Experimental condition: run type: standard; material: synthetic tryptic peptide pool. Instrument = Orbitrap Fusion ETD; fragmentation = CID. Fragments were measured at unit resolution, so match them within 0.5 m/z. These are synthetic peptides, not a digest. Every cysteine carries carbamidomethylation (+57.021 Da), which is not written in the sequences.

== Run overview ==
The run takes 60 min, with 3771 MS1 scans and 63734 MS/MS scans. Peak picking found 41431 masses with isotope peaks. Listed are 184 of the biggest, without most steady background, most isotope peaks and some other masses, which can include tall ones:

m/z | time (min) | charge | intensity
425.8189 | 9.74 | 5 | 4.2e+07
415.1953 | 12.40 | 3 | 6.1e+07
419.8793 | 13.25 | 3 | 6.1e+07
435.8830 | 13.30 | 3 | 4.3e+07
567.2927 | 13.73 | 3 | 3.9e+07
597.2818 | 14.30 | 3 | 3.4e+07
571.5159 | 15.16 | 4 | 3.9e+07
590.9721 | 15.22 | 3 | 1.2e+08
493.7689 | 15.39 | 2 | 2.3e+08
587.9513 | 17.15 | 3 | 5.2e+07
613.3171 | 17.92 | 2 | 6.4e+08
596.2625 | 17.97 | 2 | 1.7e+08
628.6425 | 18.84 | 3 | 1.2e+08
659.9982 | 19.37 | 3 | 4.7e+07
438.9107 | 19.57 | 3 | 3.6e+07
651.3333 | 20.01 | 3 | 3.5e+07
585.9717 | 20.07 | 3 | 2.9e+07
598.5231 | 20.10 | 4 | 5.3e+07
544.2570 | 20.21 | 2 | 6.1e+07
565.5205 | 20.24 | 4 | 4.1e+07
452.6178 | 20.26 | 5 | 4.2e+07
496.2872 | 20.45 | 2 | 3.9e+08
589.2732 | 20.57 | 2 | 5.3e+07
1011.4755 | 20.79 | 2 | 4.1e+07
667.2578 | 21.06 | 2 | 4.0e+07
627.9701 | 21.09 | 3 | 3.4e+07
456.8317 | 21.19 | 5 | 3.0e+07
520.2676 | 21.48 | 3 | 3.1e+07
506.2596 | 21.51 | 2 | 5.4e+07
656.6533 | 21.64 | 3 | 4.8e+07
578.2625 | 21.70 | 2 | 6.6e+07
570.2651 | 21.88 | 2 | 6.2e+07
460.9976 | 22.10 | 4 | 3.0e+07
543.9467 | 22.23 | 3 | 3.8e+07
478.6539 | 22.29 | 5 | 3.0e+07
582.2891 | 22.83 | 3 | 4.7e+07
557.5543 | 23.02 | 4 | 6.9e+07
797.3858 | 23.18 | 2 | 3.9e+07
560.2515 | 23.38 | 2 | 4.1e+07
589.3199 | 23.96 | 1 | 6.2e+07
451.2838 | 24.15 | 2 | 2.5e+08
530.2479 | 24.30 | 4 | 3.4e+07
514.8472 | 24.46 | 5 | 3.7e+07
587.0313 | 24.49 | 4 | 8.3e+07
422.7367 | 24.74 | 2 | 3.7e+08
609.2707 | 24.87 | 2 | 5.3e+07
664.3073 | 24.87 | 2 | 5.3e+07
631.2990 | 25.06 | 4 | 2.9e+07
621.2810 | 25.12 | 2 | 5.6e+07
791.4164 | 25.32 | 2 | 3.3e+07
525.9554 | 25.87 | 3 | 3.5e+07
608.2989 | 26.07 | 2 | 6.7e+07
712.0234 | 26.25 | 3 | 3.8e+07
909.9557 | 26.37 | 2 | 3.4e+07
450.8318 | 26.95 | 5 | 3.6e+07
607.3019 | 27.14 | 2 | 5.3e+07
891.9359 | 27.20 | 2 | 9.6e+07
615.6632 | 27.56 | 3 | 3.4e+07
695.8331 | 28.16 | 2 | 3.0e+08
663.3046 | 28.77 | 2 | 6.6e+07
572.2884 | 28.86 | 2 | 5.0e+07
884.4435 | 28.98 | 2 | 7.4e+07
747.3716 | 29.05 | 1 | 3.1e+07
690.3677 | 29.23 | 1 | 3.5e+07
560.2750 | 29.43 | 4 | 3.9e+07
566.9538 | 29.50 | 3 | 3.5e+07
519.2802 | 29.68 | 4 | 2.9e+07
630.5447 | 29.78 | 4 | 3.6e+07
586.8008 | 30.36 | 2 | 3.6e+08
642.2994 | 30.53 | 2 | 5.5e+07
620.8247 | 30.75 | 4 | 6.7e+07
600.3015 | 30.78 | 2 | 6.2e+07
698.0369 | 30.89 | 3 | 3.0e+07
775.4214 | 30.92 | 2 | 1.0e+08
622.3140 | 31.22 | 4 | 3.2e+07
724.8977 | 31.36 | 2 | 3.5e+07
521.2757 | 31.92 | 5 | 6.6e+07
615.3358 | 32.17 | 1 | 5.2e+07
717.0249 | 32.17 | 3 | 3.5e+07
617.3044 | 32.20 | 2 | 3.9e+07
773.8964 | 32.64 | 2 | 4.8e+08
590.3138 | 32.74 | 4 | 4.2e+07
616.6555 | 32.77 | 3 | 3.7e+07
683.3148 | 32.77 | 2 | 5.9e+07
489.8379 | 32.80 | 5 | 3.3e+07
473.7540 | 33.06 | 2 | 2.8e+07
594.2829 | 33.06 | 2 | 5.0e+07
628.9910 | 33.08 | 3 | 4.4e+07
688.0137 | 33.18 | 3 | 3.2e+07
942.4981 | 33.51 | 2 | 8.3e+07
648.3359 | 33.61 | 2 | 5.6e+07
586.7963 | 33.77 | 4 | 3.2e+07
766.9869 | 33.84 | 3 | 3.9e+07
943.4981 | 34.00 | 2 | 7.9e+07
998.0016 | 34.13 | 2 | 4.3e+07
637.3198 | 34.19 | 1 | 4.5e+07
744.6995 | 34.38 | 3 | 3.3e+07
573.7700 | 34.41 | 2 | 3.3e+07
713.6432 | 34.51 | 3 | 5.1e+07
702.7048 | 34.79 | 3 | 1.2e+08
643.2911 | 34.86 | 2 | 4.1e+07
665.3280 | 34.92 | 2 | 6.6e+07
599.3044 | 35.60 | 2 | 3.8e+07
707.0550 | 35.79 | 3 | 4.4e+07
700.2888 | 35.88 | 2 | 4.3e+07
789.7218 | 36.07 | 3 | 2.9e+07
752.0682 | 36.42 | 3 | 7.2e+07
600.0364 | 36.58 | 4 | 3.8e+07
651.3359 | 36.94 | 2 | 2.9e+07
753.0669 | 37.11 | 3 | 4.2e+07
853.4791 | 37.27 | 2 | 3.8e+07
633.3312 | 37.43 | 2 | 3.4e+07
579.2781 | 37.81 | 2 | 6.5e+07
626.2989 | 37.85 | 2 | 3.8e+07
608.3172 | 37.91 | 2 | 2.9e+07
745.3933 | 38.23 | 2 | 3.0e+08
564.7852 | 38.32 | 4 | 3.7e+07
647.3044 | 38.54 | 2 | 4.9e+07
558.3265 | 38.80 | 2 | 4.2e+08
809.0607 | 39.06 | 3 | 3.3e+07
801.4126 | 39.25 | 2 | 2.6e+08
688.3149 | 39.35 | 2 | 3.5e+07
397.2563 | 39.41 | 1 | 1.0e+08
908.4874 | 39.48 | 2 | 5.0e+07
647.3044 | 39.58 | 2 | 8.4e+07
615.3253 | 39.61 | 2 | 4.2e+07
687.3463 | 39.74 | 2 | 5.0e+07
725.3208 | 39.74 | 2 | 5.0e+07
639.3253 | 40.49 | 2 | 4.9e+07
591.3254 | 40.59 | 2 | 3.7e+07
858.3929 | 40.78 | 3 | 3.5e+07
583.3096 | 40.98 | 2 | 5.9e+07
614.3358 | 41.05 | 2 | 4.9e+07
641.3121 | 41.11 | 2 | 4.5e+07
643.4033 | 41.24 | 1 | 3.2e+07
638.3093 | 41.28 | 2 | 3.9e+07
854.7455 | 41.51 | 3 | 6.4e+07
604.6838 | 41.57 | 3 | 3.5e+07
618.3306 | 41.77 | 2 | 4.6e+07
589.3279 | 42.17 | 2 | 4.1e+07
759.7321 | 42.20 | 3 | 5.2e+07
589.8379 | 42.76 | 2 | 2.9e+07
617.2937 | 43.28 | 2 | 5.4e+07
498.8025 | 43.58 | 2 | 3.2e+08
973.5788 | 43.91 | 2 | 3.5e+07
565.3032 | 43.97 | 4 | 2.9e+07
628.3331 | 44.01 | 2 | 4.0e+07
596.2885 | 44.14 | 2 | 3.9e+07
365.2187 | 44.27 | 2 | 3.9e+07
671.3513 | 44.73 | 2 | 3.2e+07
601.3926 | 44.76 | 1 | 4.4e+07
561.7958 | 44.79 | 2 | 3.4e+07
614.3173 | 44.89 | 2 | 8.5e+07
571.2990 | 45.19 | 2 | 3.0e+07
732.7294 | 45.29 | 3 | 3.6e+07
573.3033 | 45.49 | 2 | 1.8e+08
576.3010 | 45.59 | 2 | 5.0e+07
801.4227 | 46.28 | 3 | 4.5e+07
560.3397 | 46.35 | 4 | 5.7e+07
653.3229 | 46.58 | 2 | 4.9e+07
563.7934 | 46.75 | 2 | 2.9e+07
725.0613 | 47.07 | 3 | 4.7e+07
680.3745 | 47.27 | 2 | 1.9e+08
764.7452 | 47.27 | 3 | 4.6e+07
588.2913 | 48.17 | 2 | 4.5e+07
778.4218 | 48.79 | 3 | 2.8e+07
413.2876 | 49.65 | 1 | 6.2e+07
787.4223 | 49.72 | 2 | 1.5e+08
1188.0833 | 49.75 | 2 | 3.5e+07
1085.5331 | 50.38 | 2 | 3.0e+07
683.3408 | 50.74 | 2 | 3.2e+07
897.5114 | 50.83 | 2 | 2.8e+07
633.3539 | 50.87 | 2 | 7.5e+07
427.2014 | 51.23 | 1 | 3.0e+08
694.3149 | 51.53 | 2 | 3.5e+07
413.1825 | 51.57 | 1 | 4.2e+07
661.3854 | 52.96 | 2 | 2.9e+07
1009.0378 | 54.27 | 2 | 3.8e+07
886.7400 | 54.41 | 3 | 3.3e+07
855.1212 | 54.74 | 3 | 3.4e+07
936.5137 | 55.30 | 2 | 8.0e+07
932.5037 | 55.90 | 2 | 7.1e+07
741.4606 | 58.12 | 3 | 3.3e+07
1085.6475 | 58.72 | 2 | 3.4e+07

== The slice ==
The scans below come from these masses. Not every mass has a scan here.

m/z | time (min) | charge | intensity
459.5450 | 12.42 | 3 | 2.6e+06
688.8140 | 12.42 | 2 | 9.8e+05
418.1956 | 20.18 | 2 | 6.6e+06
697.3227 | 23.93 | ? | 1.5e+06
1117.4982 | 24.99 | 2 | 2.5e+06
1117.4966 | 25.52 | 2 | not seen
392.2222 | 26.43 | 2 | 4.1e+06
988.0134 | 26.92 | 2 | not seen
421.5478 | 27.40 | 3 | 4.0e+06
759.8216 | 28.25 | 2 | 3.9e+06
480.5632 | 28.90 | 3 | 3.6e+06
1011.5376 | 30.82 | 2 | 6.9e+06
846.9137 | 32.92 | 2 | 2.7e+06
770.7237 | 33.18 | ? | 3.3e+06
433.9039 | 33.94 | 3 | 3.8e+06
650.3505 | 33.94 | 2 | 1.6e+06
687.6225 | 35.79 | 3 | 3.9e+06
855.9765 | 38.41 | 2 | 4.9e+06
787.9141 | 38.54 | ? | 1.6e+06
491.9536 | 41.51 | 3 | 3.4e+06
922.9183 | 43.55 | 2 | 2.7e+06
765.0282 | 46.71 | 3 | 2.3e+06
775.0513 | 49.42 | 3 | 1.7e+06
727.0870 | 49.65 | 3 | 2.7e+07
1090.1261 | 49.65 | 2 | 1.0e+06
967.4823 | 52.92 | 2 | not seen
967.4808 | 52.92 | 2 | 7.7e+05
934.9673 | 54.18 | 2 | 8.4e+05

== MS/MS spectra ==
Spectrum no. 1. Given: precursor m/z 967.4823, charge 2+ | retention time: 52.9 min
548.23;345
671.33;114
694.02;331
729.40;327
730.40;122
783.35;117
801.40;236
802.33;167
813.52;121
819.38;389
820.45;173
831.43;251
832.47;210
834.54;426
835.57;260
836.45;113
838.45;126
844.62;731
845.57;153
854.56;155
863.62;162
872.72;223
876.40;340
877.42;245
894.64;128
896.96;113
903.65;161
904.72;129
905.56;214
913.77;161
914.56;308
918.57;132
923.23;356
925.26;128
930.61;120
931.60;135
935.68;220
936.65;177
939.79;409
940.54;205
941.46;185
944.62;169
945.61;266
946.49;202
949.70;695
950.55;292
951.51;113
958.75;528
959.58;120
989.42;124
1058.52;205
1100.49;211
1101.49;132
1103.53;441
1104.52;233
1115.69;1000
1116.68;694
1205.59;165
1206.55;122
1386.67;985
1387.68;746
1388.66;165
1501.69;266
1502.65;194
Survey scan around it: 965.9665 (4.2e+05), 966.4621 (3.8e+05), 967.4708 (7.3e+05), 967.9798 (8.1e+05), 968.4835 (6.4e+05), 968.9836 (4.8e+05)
Sequences that fit: {"VFWDPSVNLFGHVGSTTA": "90%"}
Explained peaks: b4 (548.23); y14++ (694.02); y8 (729.40); y8 isotope (730.40); b7 (831.43); y16++ (844.62); y9 (876.40); y9 isotope (877.42); b17++ (923.23); parent-H2O++ (958.75); y10 (989.42); b9 (1058.52); y11 (1103.53); y11 isotope (1104.52); b10 (1205.59); b10 isotope (1206.55); y14 (1386.67); y14 isotope (1387.68); y15 (1501.69); y15 isotope (1502.65)

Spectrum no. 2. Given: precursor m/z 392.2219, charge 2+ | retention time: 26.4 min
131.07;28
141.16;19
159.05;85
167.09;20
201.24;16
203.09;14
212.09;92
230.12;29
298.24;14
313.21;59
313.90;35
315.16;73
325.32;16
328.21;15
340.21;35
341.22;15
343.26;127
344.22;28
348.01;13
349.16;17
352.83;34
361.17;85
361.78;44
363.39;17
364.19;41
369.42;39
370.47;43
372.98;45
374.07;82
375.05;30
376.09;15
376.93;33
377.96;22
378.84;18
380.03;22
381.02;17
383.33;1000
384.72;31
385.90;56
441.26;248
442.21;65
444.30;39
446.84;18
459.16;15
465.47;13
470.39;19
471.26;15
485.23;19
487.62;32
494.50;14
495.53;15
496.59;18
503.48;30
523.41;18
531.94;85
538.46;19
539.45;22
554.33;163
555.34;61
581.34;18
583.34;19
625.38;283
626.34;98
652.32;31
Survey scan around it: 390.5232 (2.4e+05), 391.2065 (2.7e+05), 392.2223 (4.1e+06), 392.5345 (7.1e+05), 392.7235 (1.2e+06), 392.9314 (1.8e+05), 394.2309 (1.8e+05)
Sequences that fit: {"GTAITHAL": "98%"}
Explained peaks: a2 (131.07); b2 (159.05); b3-H2O (212.09); b3 (230.12); y6++ (313.21); y3 (340.21); b4 (343.26); parent-H2O++ (383.33); y4 (441.26); y4 isotope (442.21); b5 (444.30); y5 (554.33); y5 isotope (555.34); y6 (625.38); y6 isotope (626.34); b7 (652.32)

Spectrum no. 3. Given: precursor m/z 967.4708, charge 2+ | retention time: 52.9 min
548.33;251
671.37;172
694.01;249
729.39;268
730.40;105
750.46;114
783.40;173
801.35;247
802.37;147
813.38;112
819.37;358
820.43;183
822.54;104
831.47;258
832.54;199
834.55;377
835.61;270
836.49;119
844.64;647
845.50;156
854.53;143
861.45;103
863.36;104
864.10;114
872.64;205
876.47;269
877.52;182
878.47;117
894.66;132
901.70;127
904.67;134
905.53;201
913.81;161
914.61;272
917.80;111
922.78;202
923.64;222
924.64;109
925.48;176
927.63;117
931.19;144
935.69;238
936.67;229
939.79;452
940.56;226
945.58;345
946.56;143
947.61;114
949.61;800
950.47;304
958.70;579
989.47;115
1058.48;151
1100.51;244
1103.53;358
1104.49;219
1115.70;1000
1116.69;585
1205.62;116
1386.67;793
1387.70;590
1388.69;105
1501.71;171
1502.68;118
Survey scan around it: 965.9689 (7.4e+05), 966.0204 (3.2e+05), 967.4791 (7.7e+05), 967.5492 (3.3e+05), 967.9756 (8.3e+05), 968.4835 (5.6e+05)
Same precursor as scan 1 and at about the same time. Recurring here: that scan's y8, y9, y10, y11, y14, y14++, y15 and y16++.
Sequences that fit: {"VFWDPSVNLFGHVGSTTA": "90%"}
Explained peaks: b4 (548.33); y14++ (694.01); y8 (729.39); y8 isotope (730.40); b7-H2O (813.38); b7 (831.47); y16++ (844.64); b16++ (872.64); y9 (876.47); y9 isotope (877.52); b8 (945.58); b8 isotope (946.56); parent-H2O++ (958.70); y10 (989.47); b9 (1058.48); y11 (1103.53); y11 isotope (1104.49); b10 (1205.62); y14 (1386.67); y14 isotope (1387.70); y15 (1501.71); y15 isotope (1502.68)

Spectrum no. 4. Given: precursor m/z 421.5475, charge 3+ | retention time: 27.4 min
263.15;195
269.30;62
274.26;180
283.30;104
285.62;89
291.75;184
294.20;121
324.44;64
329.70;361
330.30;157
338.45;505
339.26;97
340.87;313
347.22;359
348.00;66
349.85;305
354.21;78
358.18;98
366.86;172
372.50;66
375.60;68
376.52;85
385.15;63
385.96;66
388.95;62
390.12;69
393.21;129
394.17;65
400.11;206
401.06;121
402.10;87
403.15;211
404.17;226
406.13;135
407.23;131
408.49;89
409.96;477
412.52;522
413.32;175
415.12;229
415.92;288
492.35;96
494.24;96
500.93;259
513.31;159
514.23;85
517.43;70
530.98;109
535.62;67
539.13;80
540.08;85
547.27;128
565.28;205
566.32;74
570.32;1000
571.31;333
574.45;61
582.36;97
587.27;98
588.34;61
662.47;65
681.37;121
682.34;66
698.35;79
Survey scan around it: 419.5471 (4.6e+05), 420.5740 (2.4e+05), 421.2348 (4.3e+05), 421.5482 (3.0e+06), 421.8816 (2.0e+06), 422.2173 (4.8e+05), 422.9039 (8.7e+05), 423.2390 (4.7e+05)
Sequences that fit: {"SPHATAQGLHPF": "99%"}
Explained peaks: y2 (263.15); b6++ (283.30); a3 (294.20); b7++ (347.22); y6++ (349.85); b8-H2O++ or b11+++ (366.86); b8++ (375.60); y7++ (385.15); b4 (393.21); y3 (400.11); b5 (494.24); b10++ (500.93); y4 (513.31); b6-H2O (547.27); b6 (565.28); b6 isotope (566.32); y5 (570.32); y5 isotope (571.31); y6 (698.35)

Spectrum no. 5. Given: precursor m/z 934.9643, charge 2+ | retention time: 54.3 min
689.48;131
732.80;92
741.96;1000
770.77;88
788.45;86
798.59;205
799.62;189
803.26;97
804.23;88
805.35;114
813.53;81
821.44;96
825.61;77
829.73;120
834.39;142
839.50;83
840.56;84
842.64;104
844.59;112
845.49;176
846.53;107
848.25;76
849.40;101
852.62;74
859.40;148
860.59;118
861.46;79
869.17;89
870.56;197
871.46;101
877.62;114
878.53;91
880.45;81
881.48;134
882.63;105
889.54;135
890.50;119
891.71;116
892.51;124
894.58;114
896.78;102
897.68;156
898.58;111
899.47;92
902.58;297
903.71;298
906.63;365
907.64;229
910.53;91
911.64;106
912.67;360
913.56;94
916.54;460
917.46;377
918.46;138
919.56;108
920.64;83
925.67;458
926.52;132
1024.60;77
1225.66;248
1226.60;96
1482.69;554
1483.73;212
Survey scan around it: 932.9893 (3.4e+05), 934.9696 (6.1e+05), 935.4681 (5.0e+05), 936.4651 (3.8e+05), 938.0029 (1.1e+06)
Sequences that fit: {"SGEIPCPLAVEAFAAHLS": "90%"}
Explained peaks: y14++ (741.96); y15++ (798.59); y8 (845.49); y8 isotope (846.53); b10 (1024.60); y12 (1225.66); y12 isotope (1226.60); y14 (1482.69); y14 isotope (1483.73)

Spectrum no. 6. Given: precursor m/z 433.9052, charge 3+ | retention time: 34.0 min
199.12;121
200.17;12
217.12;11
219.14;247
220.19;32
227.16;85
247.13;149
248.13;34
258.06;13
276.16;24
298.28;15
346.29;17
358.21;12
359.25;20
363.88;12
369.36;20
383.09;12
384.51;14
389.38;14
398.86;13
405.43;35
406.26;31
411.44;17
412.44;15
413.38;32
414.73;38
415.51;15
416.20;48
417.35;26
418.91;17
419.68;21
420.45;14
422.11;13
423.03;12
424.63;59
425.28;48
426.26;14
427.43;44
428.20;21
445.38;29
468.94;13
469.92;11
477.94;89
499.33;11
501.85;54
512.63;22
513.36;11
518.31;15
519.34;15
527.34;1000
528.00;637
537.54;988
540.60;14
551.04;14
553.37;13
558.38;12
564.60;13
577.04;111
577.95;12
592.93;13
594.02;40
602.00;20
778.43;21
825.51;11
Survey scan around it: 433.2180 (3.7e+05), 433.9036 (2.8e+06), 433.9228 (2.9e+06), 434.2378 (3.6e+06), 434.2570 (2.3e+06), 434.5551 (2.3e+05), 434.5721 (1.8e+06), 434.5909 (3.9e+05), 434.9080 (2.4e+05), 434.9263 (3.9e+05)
Sequences that fit: {"FVVEVAHLEEK": "99%"}
Explained peaks: a2 or y5+++ (219.14); b2 (247.13); y2 (276.16); y7++ (413.38); y8++ (477.94); y9++ (527.34); y10++ (577.04)

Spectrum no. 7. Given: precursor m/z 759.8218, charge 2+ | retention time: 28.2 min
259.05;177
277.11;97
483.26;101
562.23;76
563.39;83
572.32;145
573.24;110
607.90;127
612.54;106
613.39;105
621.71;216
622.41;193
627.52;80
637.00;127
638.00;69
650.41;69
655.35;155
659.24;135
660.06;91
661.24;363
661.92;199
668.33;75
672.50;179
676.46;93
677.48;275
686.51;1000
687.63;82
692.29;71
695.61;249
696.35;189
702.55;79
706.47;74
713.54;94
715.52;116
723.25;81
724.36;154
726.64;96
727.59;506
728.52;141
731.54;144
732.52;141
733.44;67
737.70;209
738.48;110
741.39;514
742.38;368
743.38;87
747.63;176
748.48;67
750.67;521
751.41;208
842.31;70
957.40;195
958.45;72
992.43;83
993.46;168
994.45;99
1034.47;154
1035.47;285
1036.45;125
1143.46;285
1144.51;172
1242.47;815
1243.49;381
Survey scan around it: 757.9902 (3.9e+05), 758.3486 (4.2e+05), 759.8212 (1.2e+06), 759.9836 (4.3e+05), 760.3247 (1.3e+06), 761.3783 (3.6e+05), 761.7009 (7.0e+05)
Sequences that fit: {"AGPSEDREDWVEE": "99%"}
Explained peaks: y2-H2O (259.05); y2 (277.11); y4 (562.23); y5-H2O (659.24); y5 or b12-H2O++ (677.48); b12++ (686.51); y12++ (724.36); parent-H2O++ (750.67); b8 (842.31); b9 (957.40); b9 isotope (958.45); b10 (1143.46); b10 isotope (1144.51); b11 (1242.47); b11 isotope (1243.49)

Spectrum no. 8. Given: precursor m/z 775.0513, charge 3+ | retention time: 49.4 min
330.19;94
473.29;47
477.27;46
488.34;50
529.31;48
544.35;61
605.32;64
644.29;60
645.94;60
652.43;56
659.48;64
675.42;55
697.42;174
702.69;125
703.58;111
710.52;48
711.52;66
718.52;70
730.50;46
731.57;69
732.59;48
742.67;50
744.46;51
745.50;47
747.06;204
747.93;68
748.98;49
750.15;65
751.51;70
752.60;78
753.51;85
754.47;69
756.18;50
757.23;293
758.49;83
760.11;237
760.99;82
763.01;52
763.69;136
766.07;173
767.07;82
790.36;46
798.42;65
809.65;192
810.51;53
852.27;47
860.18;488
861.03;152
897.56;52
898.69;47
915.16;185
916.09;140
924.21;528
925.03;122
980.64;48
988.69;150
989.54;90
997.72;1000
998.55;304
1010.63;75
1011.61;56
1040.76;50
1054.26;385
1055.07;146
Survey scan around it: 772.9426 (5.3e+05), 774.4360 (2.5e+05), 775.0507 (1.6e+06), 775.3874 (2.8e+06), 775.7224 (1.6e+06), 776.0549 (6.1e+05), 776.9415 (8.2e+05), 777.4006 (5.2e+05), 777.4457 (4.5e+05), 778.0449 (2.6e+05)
Sequences that fit: {"TDIFQTVDLWEGKDMAAVQR": "99%"}
Explained peaks: b3 (330.19); y4 (473.29); b4 (477.27); y5 (544.35); b5 (605.32); y11++ (645.94); y6 (675.42); y12++ (702.69); b13-H2O++ (758.49); y13++ (760.11); y7 (790.36); y14++ (809.65); y15++ (860.18); y16-H2O++ (915.16); y16++ (924.21); y17-H2O++ (988.69); y17++ (997.72); y18++ (1054.26)

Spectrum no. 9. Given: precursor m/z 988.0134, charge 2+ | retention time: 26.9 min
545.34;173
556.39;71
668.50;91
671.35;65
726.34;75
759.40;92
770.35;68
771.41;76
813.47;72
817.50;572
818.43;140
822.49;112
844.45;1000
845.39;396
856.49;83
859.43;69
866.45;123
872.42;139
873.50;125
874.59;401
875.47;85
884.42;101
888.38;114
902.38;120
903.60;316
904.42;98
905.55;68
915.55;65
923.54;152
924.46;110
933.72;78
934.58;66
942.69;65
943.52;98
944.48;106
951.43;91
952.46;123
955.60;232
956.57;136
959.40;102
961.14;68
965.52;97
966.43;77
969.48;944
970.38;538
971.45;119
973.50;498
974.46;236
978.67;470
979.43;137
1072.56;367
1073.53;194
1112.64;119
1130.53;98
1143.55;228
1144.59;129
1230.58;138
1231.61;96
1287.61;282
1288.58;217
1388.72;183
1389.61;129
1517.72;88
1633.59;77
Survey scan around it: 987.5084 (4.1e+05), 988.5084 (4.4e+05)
Sequences that fit: no confident match

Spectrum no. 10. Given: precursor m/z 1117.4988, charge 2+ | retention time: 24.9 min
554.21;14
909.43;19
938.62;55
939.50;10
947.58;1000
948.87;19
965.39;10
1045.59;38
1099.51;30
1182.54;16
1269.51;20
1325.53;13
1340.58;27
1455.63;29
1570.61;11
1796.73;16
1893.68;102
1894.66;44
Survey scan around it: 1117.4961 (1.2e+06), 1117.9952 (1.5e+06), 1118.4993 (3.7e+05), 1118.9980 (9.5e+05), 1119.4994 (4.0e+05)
Sequences that fit: {"SGPVPPEDDASGSESFQSNAQK": "90%"}
Explained peaks: y8 (909.43); y18-H2O++ (938.62); y18++ (947.58); b10 (965.39); y20++ (1045.59); y11 (1182.54); y12 (1269.51); b14 (1325.53); y13 (1340.58); y14 (1455.63); y15 (1570.61); y17 (1796.73); y18 (1893.68); y18 isotope (1894.66)

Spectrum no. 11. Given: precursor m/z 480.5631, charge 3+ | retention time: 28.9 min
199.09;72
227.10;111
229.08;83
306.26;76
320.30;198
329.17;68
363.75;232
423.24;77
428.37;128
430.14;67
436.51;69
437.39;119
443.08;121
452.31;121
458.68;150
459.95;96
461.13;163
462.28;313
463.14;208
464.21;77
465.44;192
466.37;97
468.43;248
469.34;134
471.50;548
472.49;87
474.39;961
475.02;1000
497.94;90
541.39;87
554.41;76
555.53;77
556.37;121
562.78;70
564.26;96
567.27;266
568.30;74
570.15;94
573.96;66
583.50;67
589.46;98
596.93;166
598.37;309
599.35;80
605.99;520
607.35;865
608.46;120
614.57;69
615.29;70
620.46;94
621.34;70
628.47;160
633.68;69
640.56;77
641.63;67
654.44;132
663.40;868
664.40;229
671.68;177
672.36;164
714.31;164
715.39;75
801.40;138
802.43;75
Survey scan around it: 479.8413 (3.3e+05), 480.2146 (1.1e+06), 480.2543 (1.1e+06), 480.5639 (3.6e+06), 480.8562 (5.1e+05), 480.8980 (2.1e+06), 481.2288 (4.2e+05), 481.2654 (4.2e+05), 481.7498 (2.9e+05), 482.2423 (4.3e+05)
Sequences that fit: {"PEGAFHSFGYTAR": "99%"}
Explained peaks: a2 (199.09); b2 (227.10); y2-NH3 (229.08); b6++ (320.30); y3-H2O (329.17); b7++ (363.75); b8-H2O++ (428.37); b8++ (437.39); y5 (567.27); y5 isotope (568.30); y11++ (607.35); y12++ (671.68); y6 (714.31); y6 isotope (715.39); y7 (801.40); y7 isotope (802.43)

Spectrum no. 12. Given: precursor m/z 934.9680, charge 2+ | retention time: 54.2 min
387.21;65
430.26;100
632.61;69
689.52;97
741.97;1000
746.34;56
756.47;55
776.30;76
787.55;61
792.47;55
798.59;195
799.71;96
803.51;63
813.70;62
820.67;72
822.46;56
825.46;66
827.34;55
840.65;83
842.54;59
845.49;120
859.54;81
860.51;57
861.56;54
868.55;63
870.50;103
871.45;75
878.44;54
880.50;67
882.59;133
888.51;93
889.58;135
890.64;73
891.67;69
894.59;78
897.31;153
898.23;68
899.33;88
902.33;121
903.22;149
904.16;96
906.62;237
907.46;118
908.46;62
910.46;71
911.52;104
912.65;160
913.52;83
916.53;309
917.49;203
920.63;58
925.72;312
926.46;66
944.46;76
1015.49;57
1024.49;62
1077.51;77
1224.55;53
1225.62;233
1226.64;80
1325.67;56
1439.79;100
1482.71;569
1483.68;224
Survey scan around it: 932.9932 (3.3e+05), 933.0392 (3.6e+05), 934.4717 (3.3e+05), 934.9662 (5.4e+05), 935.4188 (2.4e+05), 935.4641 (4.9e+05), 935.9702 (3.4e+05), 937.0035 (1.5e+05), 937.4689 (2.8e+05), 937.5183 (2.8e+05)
Same precursor as scan 5 and at about the same time. Shared peaks include scan 5's b10, y8, y12, y14, y14++ and y15++.
Sequences that fit: {"SGEIPCPLAVEAFAAHLS": "99%"}
Explained peaks: b4 (387.21); y14++ (741.97); y15++ (798.59); y8-H2O (827.34); y8 (845.49); b17++ or y17-H2O++ (882.59); parent-H2O++ (925.72); y9 (944.46); y10 (1015.49); b10 (1024.49); b12 (1224.55); y12 (1225.62); y12 isotope (1226.64); y14 (1482.71); y14 isotope (1483.68)

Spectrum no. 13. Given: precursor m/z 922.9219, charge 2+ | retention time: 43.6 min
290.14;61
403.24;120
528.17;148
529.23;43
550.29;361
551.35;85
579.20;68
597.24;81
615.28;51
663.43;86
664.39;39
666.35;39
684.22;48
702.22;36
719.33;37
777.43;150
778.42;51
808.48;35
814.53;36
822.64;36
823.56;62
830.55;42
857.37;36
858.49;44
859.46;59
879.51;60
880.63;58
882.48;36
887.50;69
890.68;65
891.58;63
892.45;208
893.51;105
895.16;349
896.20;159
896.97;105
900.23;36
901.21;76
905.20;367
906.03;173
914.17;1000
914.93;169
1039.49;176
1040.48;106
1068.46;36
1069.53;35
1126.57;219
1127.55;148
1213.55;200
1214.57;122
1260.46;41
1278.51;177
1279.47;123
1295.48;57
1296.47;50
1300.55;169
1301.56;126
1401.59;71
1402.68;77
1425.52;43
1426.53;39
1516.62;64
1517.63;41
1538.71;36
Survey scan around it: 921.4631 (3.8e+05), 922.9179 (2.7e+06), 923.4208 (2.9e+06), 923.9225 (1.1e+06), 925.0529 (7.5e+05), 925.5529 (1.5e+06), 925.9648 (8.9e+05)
Sequences that fit: {"QAEDTSSSFDNLFIDR": "99%"}
Explained peaks: y2 (290.14); y3 (403.24); b5-NH3 (528.17); b5-NH3 isotope (529.23); y4 (550.29); y4 isotope (551.35); b6-NH3 (615.28); y5 (663.43); y5 isotope (664.39); b7-NH3 (702.22); b7 (719.33); y6 (777.43); y6 isotope (778.42); y14++ (823.56); y7 (892.45); y7 isotope (893.51); parent-H2O++ (914.17); y8 (1039.49); y8 isotope (1040.48); b10 (1068.46); y9 (1126.57); y9 isotope (1127.55); y10 (1213.55); y10 isotope (1214.57); b12-NH3 (1278.51); b12-NH3 isotope (1279.47); b12 (1295.48); b12 isotope (1296.47); y11 (1300.55); y11 isotope (1301.56); y12 (1401.59); y12 isotope (1402.68); b13-NH3 (1425.52); b13-NH3 isotope (1426.53); y13 (1516.62); y13 isotope (1517.63); b14-NH3 (1538.71)

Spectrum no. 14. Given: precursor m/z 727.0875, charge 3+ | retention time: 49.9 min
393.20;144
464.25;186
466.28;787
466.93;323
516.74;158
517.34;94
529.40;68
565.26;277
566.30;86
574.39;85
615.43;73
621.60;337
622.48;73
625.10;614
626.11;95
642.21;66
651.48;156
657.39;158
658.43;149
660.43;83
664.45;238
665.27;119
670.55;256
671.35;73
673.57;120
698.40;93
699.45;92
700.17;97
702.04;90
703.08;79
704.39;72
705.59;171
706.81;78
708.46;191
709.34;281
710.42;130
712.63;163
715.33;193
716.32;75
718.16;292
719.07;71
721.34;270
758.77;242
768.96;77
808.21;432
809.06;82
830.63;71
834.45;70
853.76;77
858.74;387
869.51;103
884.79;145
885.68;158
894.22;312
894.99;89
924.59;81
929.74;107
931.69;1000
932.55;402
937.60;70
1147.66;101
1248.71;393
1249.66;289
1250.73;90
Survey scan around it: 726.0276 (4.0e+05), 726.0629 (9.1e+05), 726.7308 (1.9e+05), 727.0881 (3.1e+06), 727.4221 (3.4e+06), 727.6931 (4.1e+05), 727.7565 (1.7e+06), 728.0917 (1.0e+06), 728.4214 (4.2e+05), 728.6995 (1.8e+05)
Sequences that fit: {"GLFPGVRPLPITPIGVTAAM[+15.9949]R": "99%"}
Explained peaks: y3 (393.20); y4 (464.25); y9++ (466.28); y10++ (516.74); y5 (565.26); y5 isotope (566.30); b11++ (574.39); y18+++ or y12++ (621.60); b12++ (625.10); y6 or b13-H2O++ (664.45); b13++ (673.57); y7-NH3 (704.39); b7-H2O (709.34); y7 (721.34); b15++ (758.77); b16++ (808.21); y8 (834.45); b17++ (858.74); b18++ (894.22); b19++ (929.74); y18++ (931.69); b9 (937.60); b11 (1147.66); b12 (1248.71); b12 isotope (1249.66)

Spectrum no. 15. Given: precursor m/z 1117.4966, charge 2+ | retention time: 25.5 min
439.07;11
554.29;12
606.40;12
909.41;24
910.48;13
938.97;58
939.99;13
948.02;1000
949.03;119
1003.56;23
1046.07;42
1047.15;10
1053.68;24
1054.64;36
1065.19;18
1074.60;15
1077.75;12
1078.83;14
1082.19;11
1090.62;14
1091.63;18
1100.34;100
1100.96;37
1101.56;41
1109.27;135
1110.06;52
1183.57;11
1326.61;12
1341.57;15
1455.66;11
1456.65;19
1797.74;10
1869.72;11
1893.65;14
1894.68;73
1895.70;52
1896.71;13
Sequences that fit: {"SGPVPPEDDASGSESFQSNAQK": "60%", "another sequence or form": "40%"}
Explained peaks: y8 (909.41); y8 isotope (910.48); b12 (1109.27)

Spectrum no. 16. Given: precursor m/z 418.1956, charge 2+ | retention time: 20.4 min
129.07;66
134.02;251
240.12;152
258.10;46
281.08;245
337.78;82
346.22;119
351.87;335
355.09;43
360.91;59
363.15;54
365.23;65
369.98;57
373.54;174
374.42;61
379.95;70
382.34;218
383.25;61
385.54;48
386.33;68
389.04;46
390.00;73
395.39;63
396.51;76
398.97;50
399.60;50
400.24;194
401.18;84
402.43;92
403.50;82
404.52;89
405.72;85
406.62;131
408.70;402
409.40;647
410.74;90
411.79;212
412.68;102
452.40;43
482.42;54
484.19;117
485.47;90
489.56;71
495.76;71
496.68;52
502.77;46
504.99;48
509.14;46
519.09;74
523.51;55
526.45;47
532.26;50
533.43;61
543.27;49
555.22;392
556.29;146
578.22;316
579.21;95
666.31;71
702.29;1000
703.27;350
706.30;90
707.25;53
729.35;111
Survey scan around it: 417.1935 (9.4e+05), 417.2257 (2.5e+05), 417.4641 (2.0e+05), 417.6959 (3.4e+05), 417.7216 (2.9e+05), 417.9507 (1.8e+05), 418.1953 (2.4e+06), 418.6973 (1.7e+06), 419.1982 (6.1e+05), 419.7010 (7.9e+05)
Sequences that fit: {"KEPEAFD": "95%"}
Explained peaks: y1 (134.02); b2-H2O (240.12); b2 (258.10); y2 (281.08); b6++ (351.87); b3 (355.09); parent-H2O++ (409.40); b4 (484.19); b5 (555.22); b5 isotope (556.29); y5 (578.22); y5 isotope (579.21); b6 (702.29); b6 isotope (703.27)

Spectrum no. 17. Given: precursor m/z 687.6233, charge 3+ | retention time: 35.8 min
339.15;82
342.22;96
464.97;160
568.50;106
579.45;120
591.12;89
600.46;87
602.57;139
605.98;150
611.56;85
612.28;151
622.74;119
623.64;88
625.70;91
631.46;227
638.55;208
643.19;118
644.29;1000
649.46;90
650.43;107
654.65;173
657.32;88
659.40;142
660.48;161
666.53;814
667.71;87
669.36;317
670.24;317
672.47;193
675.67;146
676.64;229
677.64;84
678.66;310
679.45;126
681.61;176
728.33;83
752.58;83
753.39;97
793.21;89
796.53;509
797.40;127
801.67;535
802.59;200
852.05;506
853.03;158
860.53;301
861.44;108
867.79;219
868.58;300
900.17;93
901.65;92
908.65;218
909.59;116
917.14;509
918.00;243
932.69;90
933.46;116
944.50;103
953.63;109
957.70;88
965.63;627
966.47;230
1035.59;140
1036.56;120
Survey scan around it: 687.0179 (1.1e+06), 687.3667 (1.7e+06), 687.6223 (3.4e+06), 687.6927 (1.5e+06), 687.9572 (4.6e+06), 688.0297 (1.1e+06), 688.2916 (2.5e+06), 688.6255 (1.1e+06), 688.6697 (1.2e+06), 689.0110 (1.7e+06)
Sequences that fit: {"MPLQSEEEFIEHCQM[+15.9949]H": "50%", "MPLQSEEEFLEHCQM[+15.9949]H": "50%"}
These differ only by I and L, which have the same mass.
Explained peaks (first sequence): b3 (342.22); y4 (591.12); y15+++ (644.29); y5 (728.33); y12++ (796.53); y13++ (860.53); y14++ (917.14); b8 or b15-H2O++ (944.50); b15++ (953.63); y15++ (965.63)

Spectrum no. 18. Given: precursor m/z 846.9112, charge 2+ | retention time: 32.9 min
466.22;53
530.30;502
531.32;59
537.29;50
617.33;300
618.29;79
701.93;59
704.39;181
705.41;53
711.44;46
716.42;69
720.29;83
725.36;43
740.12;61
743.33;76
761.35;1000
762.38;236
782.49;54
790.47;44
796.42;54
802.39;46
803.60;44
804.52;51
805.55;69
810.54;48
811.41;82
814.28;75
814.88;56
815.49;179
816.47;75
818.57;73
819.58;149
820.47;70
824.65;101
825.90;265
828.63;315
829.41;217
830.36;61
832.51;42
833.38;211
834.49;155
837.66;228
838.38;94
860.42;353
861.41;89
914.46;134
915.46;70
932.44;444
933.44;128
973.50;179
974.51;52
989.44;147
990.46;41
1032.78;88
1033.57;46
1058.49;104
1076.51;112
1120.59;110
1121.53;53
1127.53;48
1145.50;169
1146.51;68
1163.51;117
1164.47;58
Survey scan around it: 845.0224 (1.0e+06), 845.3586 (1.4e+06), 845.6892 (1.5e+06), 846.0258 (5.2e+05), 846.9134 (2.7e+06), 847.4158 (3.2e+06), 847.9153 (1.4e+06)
Sequences that fit: {"WEQEFLVGSSPGGSGR": "90%"}
Explained peaks: y6 (530.30); y6 isotope (531.32); y7 (617.33); y7 isotope (618.29); y8 (704.39); y8 isotope (705.41); b5 (720.29); y9-H2O (743.33); y9 (761.35); y9 isotope (762.38); b6-H2O (815.49); b6 (833.38); y10 (860.42); y10 isotope (861.41); b7-H2O (914.46); b7 (932.44); b7 isotope (933.44); y11 (973.50); y11 isotope (974.51); b8 (989.44); b8 isotope (990.46); b9-H2O (1058.49); b9 (1076.51); y12 (1120.59); y12 isotope (1121.53); b10-H2O (1145.50); b10 (1163.51); b10 isotope (1164.47)

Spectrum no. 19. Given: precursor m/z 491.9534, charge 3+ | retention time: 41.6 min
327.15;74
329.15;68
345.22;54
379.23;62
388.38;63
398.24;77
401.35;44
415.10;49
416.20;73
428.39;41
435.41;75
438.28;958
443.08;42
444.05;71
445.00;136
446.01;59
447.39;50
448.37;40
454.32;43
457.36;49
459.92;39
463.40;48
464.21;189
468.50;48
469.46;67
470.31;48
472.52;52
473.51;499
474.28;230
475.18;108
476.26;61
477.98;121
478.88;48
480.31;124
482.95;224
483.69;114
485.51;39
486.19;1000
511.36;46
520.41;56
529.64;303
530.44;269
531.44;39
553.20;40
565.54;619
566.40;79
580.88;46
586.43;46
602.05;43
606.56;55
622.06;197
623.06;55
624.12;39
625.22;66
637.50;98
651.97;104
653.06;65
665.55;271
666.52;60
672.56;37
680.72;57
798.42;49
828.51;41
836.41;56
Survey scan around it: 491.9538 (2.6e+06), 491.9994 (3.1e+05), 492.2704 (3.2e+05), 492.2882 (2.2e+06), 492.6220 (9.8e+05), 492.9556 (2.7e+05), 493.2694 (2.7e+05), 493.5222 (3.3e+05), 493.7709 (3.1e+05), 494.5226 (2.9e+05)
Sequences that fit: {"SGSLALGLPHLPSPK": "99%"}
Explained peaks: b4 (345.22); b5 (416.20); y4 (428.39); y8++ (445.00); y9++ (473.51); parent-H2O+++ (486.19); y10++ (529.64); y11++ (565.54); b7 (586.43); y12++ (622.06); y13++ (665.55)

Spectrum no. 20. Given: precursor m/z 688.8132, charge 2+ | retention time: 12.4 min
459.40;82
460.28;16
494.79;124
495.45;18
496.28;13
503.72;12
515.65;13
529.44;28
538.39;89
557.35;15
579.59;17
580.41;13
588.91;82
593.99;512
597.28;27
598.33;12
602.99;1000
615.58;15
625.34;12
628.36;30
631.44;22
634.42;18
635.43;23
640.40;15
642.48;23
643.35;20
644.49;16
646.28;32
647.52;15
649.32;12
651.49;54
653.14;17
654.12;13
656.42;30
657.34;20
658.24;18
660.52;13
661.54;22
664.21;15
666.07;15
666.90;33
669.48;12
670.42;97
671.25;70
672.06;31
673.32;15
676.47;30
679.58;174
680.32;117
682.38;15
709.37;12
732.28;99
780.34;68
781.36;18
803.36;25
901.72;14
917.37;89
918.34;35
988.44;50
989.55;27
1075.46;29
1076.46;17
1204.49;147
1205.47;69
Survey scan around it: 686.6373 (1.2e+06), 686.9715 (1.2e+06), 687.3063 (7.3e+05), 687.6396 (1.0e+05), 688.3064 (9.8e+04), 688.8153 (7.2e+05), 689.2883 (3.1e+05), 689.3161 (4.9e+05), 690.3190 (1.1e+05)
Sequences that fit: {"RGSYGSTAHASEPG": "99%"}
Explained peaks: b9++ (459.40); b10++ (494.79); b11++ (538.39); b12-H2O++ (593.99); y6 (597.28); y6 isotope (598.33); b12++ (602.99); parent-H2O++ (679.58); b8 (780.34); b8 isotope (781.36); b9 (917.37); b9 isotope (918.34); b10 (988.44); b10 isotope (989.55); b11 (1075.46); b12 (1204.49); b12 isotope (1205.47)

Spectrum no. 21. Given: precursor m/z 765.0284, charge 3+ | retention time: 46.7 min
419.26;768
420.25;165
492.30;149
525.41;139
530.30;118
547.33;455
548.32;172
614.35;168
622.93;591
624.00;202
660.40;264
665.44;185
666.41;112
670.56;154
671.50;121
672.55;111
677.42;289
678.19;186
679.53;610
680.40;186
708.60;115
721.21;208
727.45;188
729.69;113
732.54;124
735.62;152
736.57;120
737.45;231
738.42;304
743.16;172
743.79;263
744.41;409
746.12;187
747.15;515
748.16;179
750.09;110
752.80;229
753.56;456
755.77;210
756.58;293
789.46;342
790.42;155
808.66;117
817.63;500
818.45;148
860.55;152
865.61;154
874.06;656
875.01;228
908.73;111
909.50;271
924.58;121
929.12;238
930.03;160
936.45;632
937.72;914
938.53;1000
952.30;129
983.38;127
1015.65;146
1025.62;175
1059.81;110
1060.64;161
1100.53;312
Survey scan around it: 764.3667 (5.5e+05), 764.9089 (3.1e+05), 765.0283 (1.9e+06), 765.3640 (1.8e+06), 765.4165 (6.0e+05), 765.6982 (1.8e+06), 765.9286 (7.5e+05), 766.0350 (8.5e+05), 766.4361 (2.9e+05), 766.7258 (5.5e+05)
Sequences that fit: {"PGEQEHSFAFNIM[+15.9949]EIQPFR": "99%"}
Explained peaks: y3 (419.26); y3 isotope (420.25); b9++ (492.30); y8++ (525.41); y4-NH3 (530.30); y4 (547.33); y4 isotope (548.32); b11++ (622.93); y5 (660.40); b12++ (679.53); b13++ (752.80); y6 (789.46); y6 isotope (790.42); b14++ (817.63); b15++ (874.06); b16-H2O++ (929.12); y7 (936.45); b16++ (937.72); b9 (983.38)

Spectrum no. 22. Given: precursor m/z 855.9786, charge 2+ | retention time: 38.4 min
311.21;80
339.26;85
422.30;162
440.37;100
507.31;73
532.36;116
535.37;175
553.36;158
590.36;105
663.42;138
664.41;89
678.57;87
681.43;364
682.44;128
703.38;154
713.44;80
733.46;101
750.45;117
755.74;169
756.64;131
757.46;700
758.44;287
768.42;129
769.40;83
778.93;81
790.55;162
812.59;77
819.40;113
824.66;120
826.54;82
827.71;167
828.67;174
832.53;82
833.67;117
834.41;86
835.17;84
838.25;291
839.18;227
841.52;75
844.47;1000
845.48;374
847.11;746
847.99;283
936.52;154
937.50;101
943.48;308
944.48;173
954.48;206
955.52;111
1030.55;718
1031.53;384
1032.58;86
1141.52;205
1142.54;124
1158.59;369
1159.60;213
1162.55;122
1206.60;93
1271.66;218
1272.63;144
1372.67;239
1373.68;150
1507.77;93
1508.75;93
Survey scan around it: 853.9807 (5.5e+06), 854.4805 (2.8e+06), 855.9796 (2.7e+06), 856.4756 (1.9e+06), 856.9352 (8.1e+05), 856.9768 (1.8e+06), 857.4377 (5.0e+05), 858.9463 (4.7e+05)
Sequences that fit: {"PAGLTLQSVSPQSLQGK": "90%"}
Explained peaks: a4 (311.21); b4 (339.26); b5-H2O (422.30); b5 (440.37); y5 (532.36); b6-H2O (535.37); b6 (553.36); b7-H2O (663.42); b7 (681.43); b7 isotope (682.44); b8-H2O (750.45); y7 (757.46); y7 isotope (758.44); b8 (768.42); b8 isotope (769.40); y8 (844.47); y8 isotope (845.48); parent-H2O++ (847.11); b10-H2O (936.52); y9 (943.48); y9 isotope (944.48); b10 (954.48); b10 isotope (955.52); y10 (1030.55); y10 isotope (1031.53); y11-NH3 (1141.52); y11-NH3 isotope (1142.54); y11 (1158.59); y11 isotope (1159.60); b12-NH3 (1162.55); y12 (1271.66); y12 isotope (1272.63); y13 (1372.67); y13 isotope (1373.68); b15 (1507.77); b15 isotope (1508.75)

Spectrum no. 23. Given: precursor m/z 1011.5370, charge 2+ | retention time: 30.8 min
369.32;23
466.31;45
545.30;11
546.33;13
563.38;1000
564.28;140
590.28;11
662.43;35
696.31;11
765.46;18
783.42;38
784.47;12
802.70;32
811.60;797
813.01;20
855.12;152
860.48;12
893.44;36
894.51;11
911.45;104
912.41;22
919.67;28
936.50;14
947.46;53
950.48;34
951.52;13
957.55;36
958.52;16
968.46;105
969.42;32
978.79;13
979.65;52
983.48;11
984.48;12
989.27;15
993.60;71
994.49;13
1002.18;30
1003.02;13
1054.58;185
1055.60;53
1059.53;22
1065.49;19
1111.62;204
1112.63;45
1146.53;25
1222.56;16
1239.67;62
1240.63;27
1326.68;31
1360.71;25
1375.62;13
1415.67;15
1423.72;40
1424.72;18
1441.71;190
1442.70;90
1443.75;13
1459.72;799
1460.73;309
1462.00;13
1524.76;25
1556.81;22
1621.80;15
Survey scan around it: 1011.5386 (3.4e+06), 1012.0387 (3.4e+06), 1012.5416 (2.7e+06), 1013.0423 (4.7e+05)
Sequences that fit: {"ALESPPTSQGPPPTVPPPPR": "99%"}
Explained peaks: y3 (369.32); y4 (466.31); y5 (563.38); y5 isotope (564.28); y6 (662.43); b8 (783.42); b8 isotope (784.47); y16++ (811.60); y17++ (855.12); y8 (860.48); b9-H2O (893.44); b9 (911.45); b9 isotope (912.41); y18++ (919.67); b10-H2O (950.48); y9 (957.55); y9 isotope (958.52); b10 (968.46); b10 isotope (969.42); y10 (1054.58); y10 isotope (1055.60); b11 (1065.49); y11 (1111.62); y11 isotope (1112.63); y12 (1239.67); y12 isotope (1240.63); y13 (1326.68); b14 (1360.71); b15-H2O (1441.71); b15 (1459.72); b15 isotope (1460.73); y15 (1524.76); b16 (1556.81)

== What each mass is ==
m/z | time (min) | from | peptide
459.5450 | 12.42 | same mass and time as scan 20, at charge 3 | RGSYGSTAHASEPG
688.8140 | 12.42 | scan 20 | RGSYGSTAHASEPG
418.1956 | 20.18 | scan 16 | KEPEAFD
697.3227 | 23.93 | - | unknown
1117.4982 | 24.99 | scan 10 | SGPVPPEDDASGSESFQSNAQK
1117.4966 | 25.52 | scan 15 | SGPVPPEDDASGSESFQSNAQK (uncertain)
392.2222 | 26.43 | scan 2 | GTAITHAL
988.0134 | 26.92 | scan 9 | unknown
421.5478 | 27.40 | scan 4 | SPHATAQGLHPF
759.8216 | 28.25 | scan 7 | AGPSEDREDWVEE
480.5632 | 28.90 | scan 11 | PEGAFHSFGYTAR
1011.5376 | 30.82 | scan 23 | ALESPPTSQGPPPTVPPPPR
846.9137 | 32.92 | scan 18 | WEQEFLVGSSPGGSGR
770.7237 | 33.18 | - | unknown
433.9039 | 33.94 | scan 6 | FVVEVAHLEEK
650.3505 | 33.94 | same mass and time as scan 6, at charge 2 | FVVEVAHLEEK
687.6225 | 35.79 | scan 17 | MPLQSEEEFIEHCQM[+15.9949]H (I or L uncertain)
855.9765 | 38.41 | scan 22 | PAGLTLQSVSPQSLQGK
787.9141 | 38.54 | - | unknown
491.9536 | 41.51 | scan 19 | SGSLALGLPHLPSPK
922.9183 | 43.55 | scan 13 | QAEDTSSSFDNLFIDR
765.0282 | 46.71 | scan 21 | PGEQEHSFAFNIM[+15.9949]EIQPFR
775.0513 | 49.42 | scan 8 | TDIFQTVDLWEGKDMAAVQR
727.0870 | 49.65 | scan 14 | GLFPGVRPLPITPIGVTAAM[+15.9949]R
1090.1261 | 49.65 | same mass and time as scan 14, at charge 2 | GLFPGVRPLPITPIGVTAAM[+15.9949]R
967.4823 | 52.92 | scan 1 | VFWDPSVNLFGHVGSTTA
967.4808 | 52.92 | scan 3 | VFWDPSVNLFGHVGSTTA
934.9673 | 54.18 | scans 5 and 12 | SGEIPCPLAVEAFAAHLS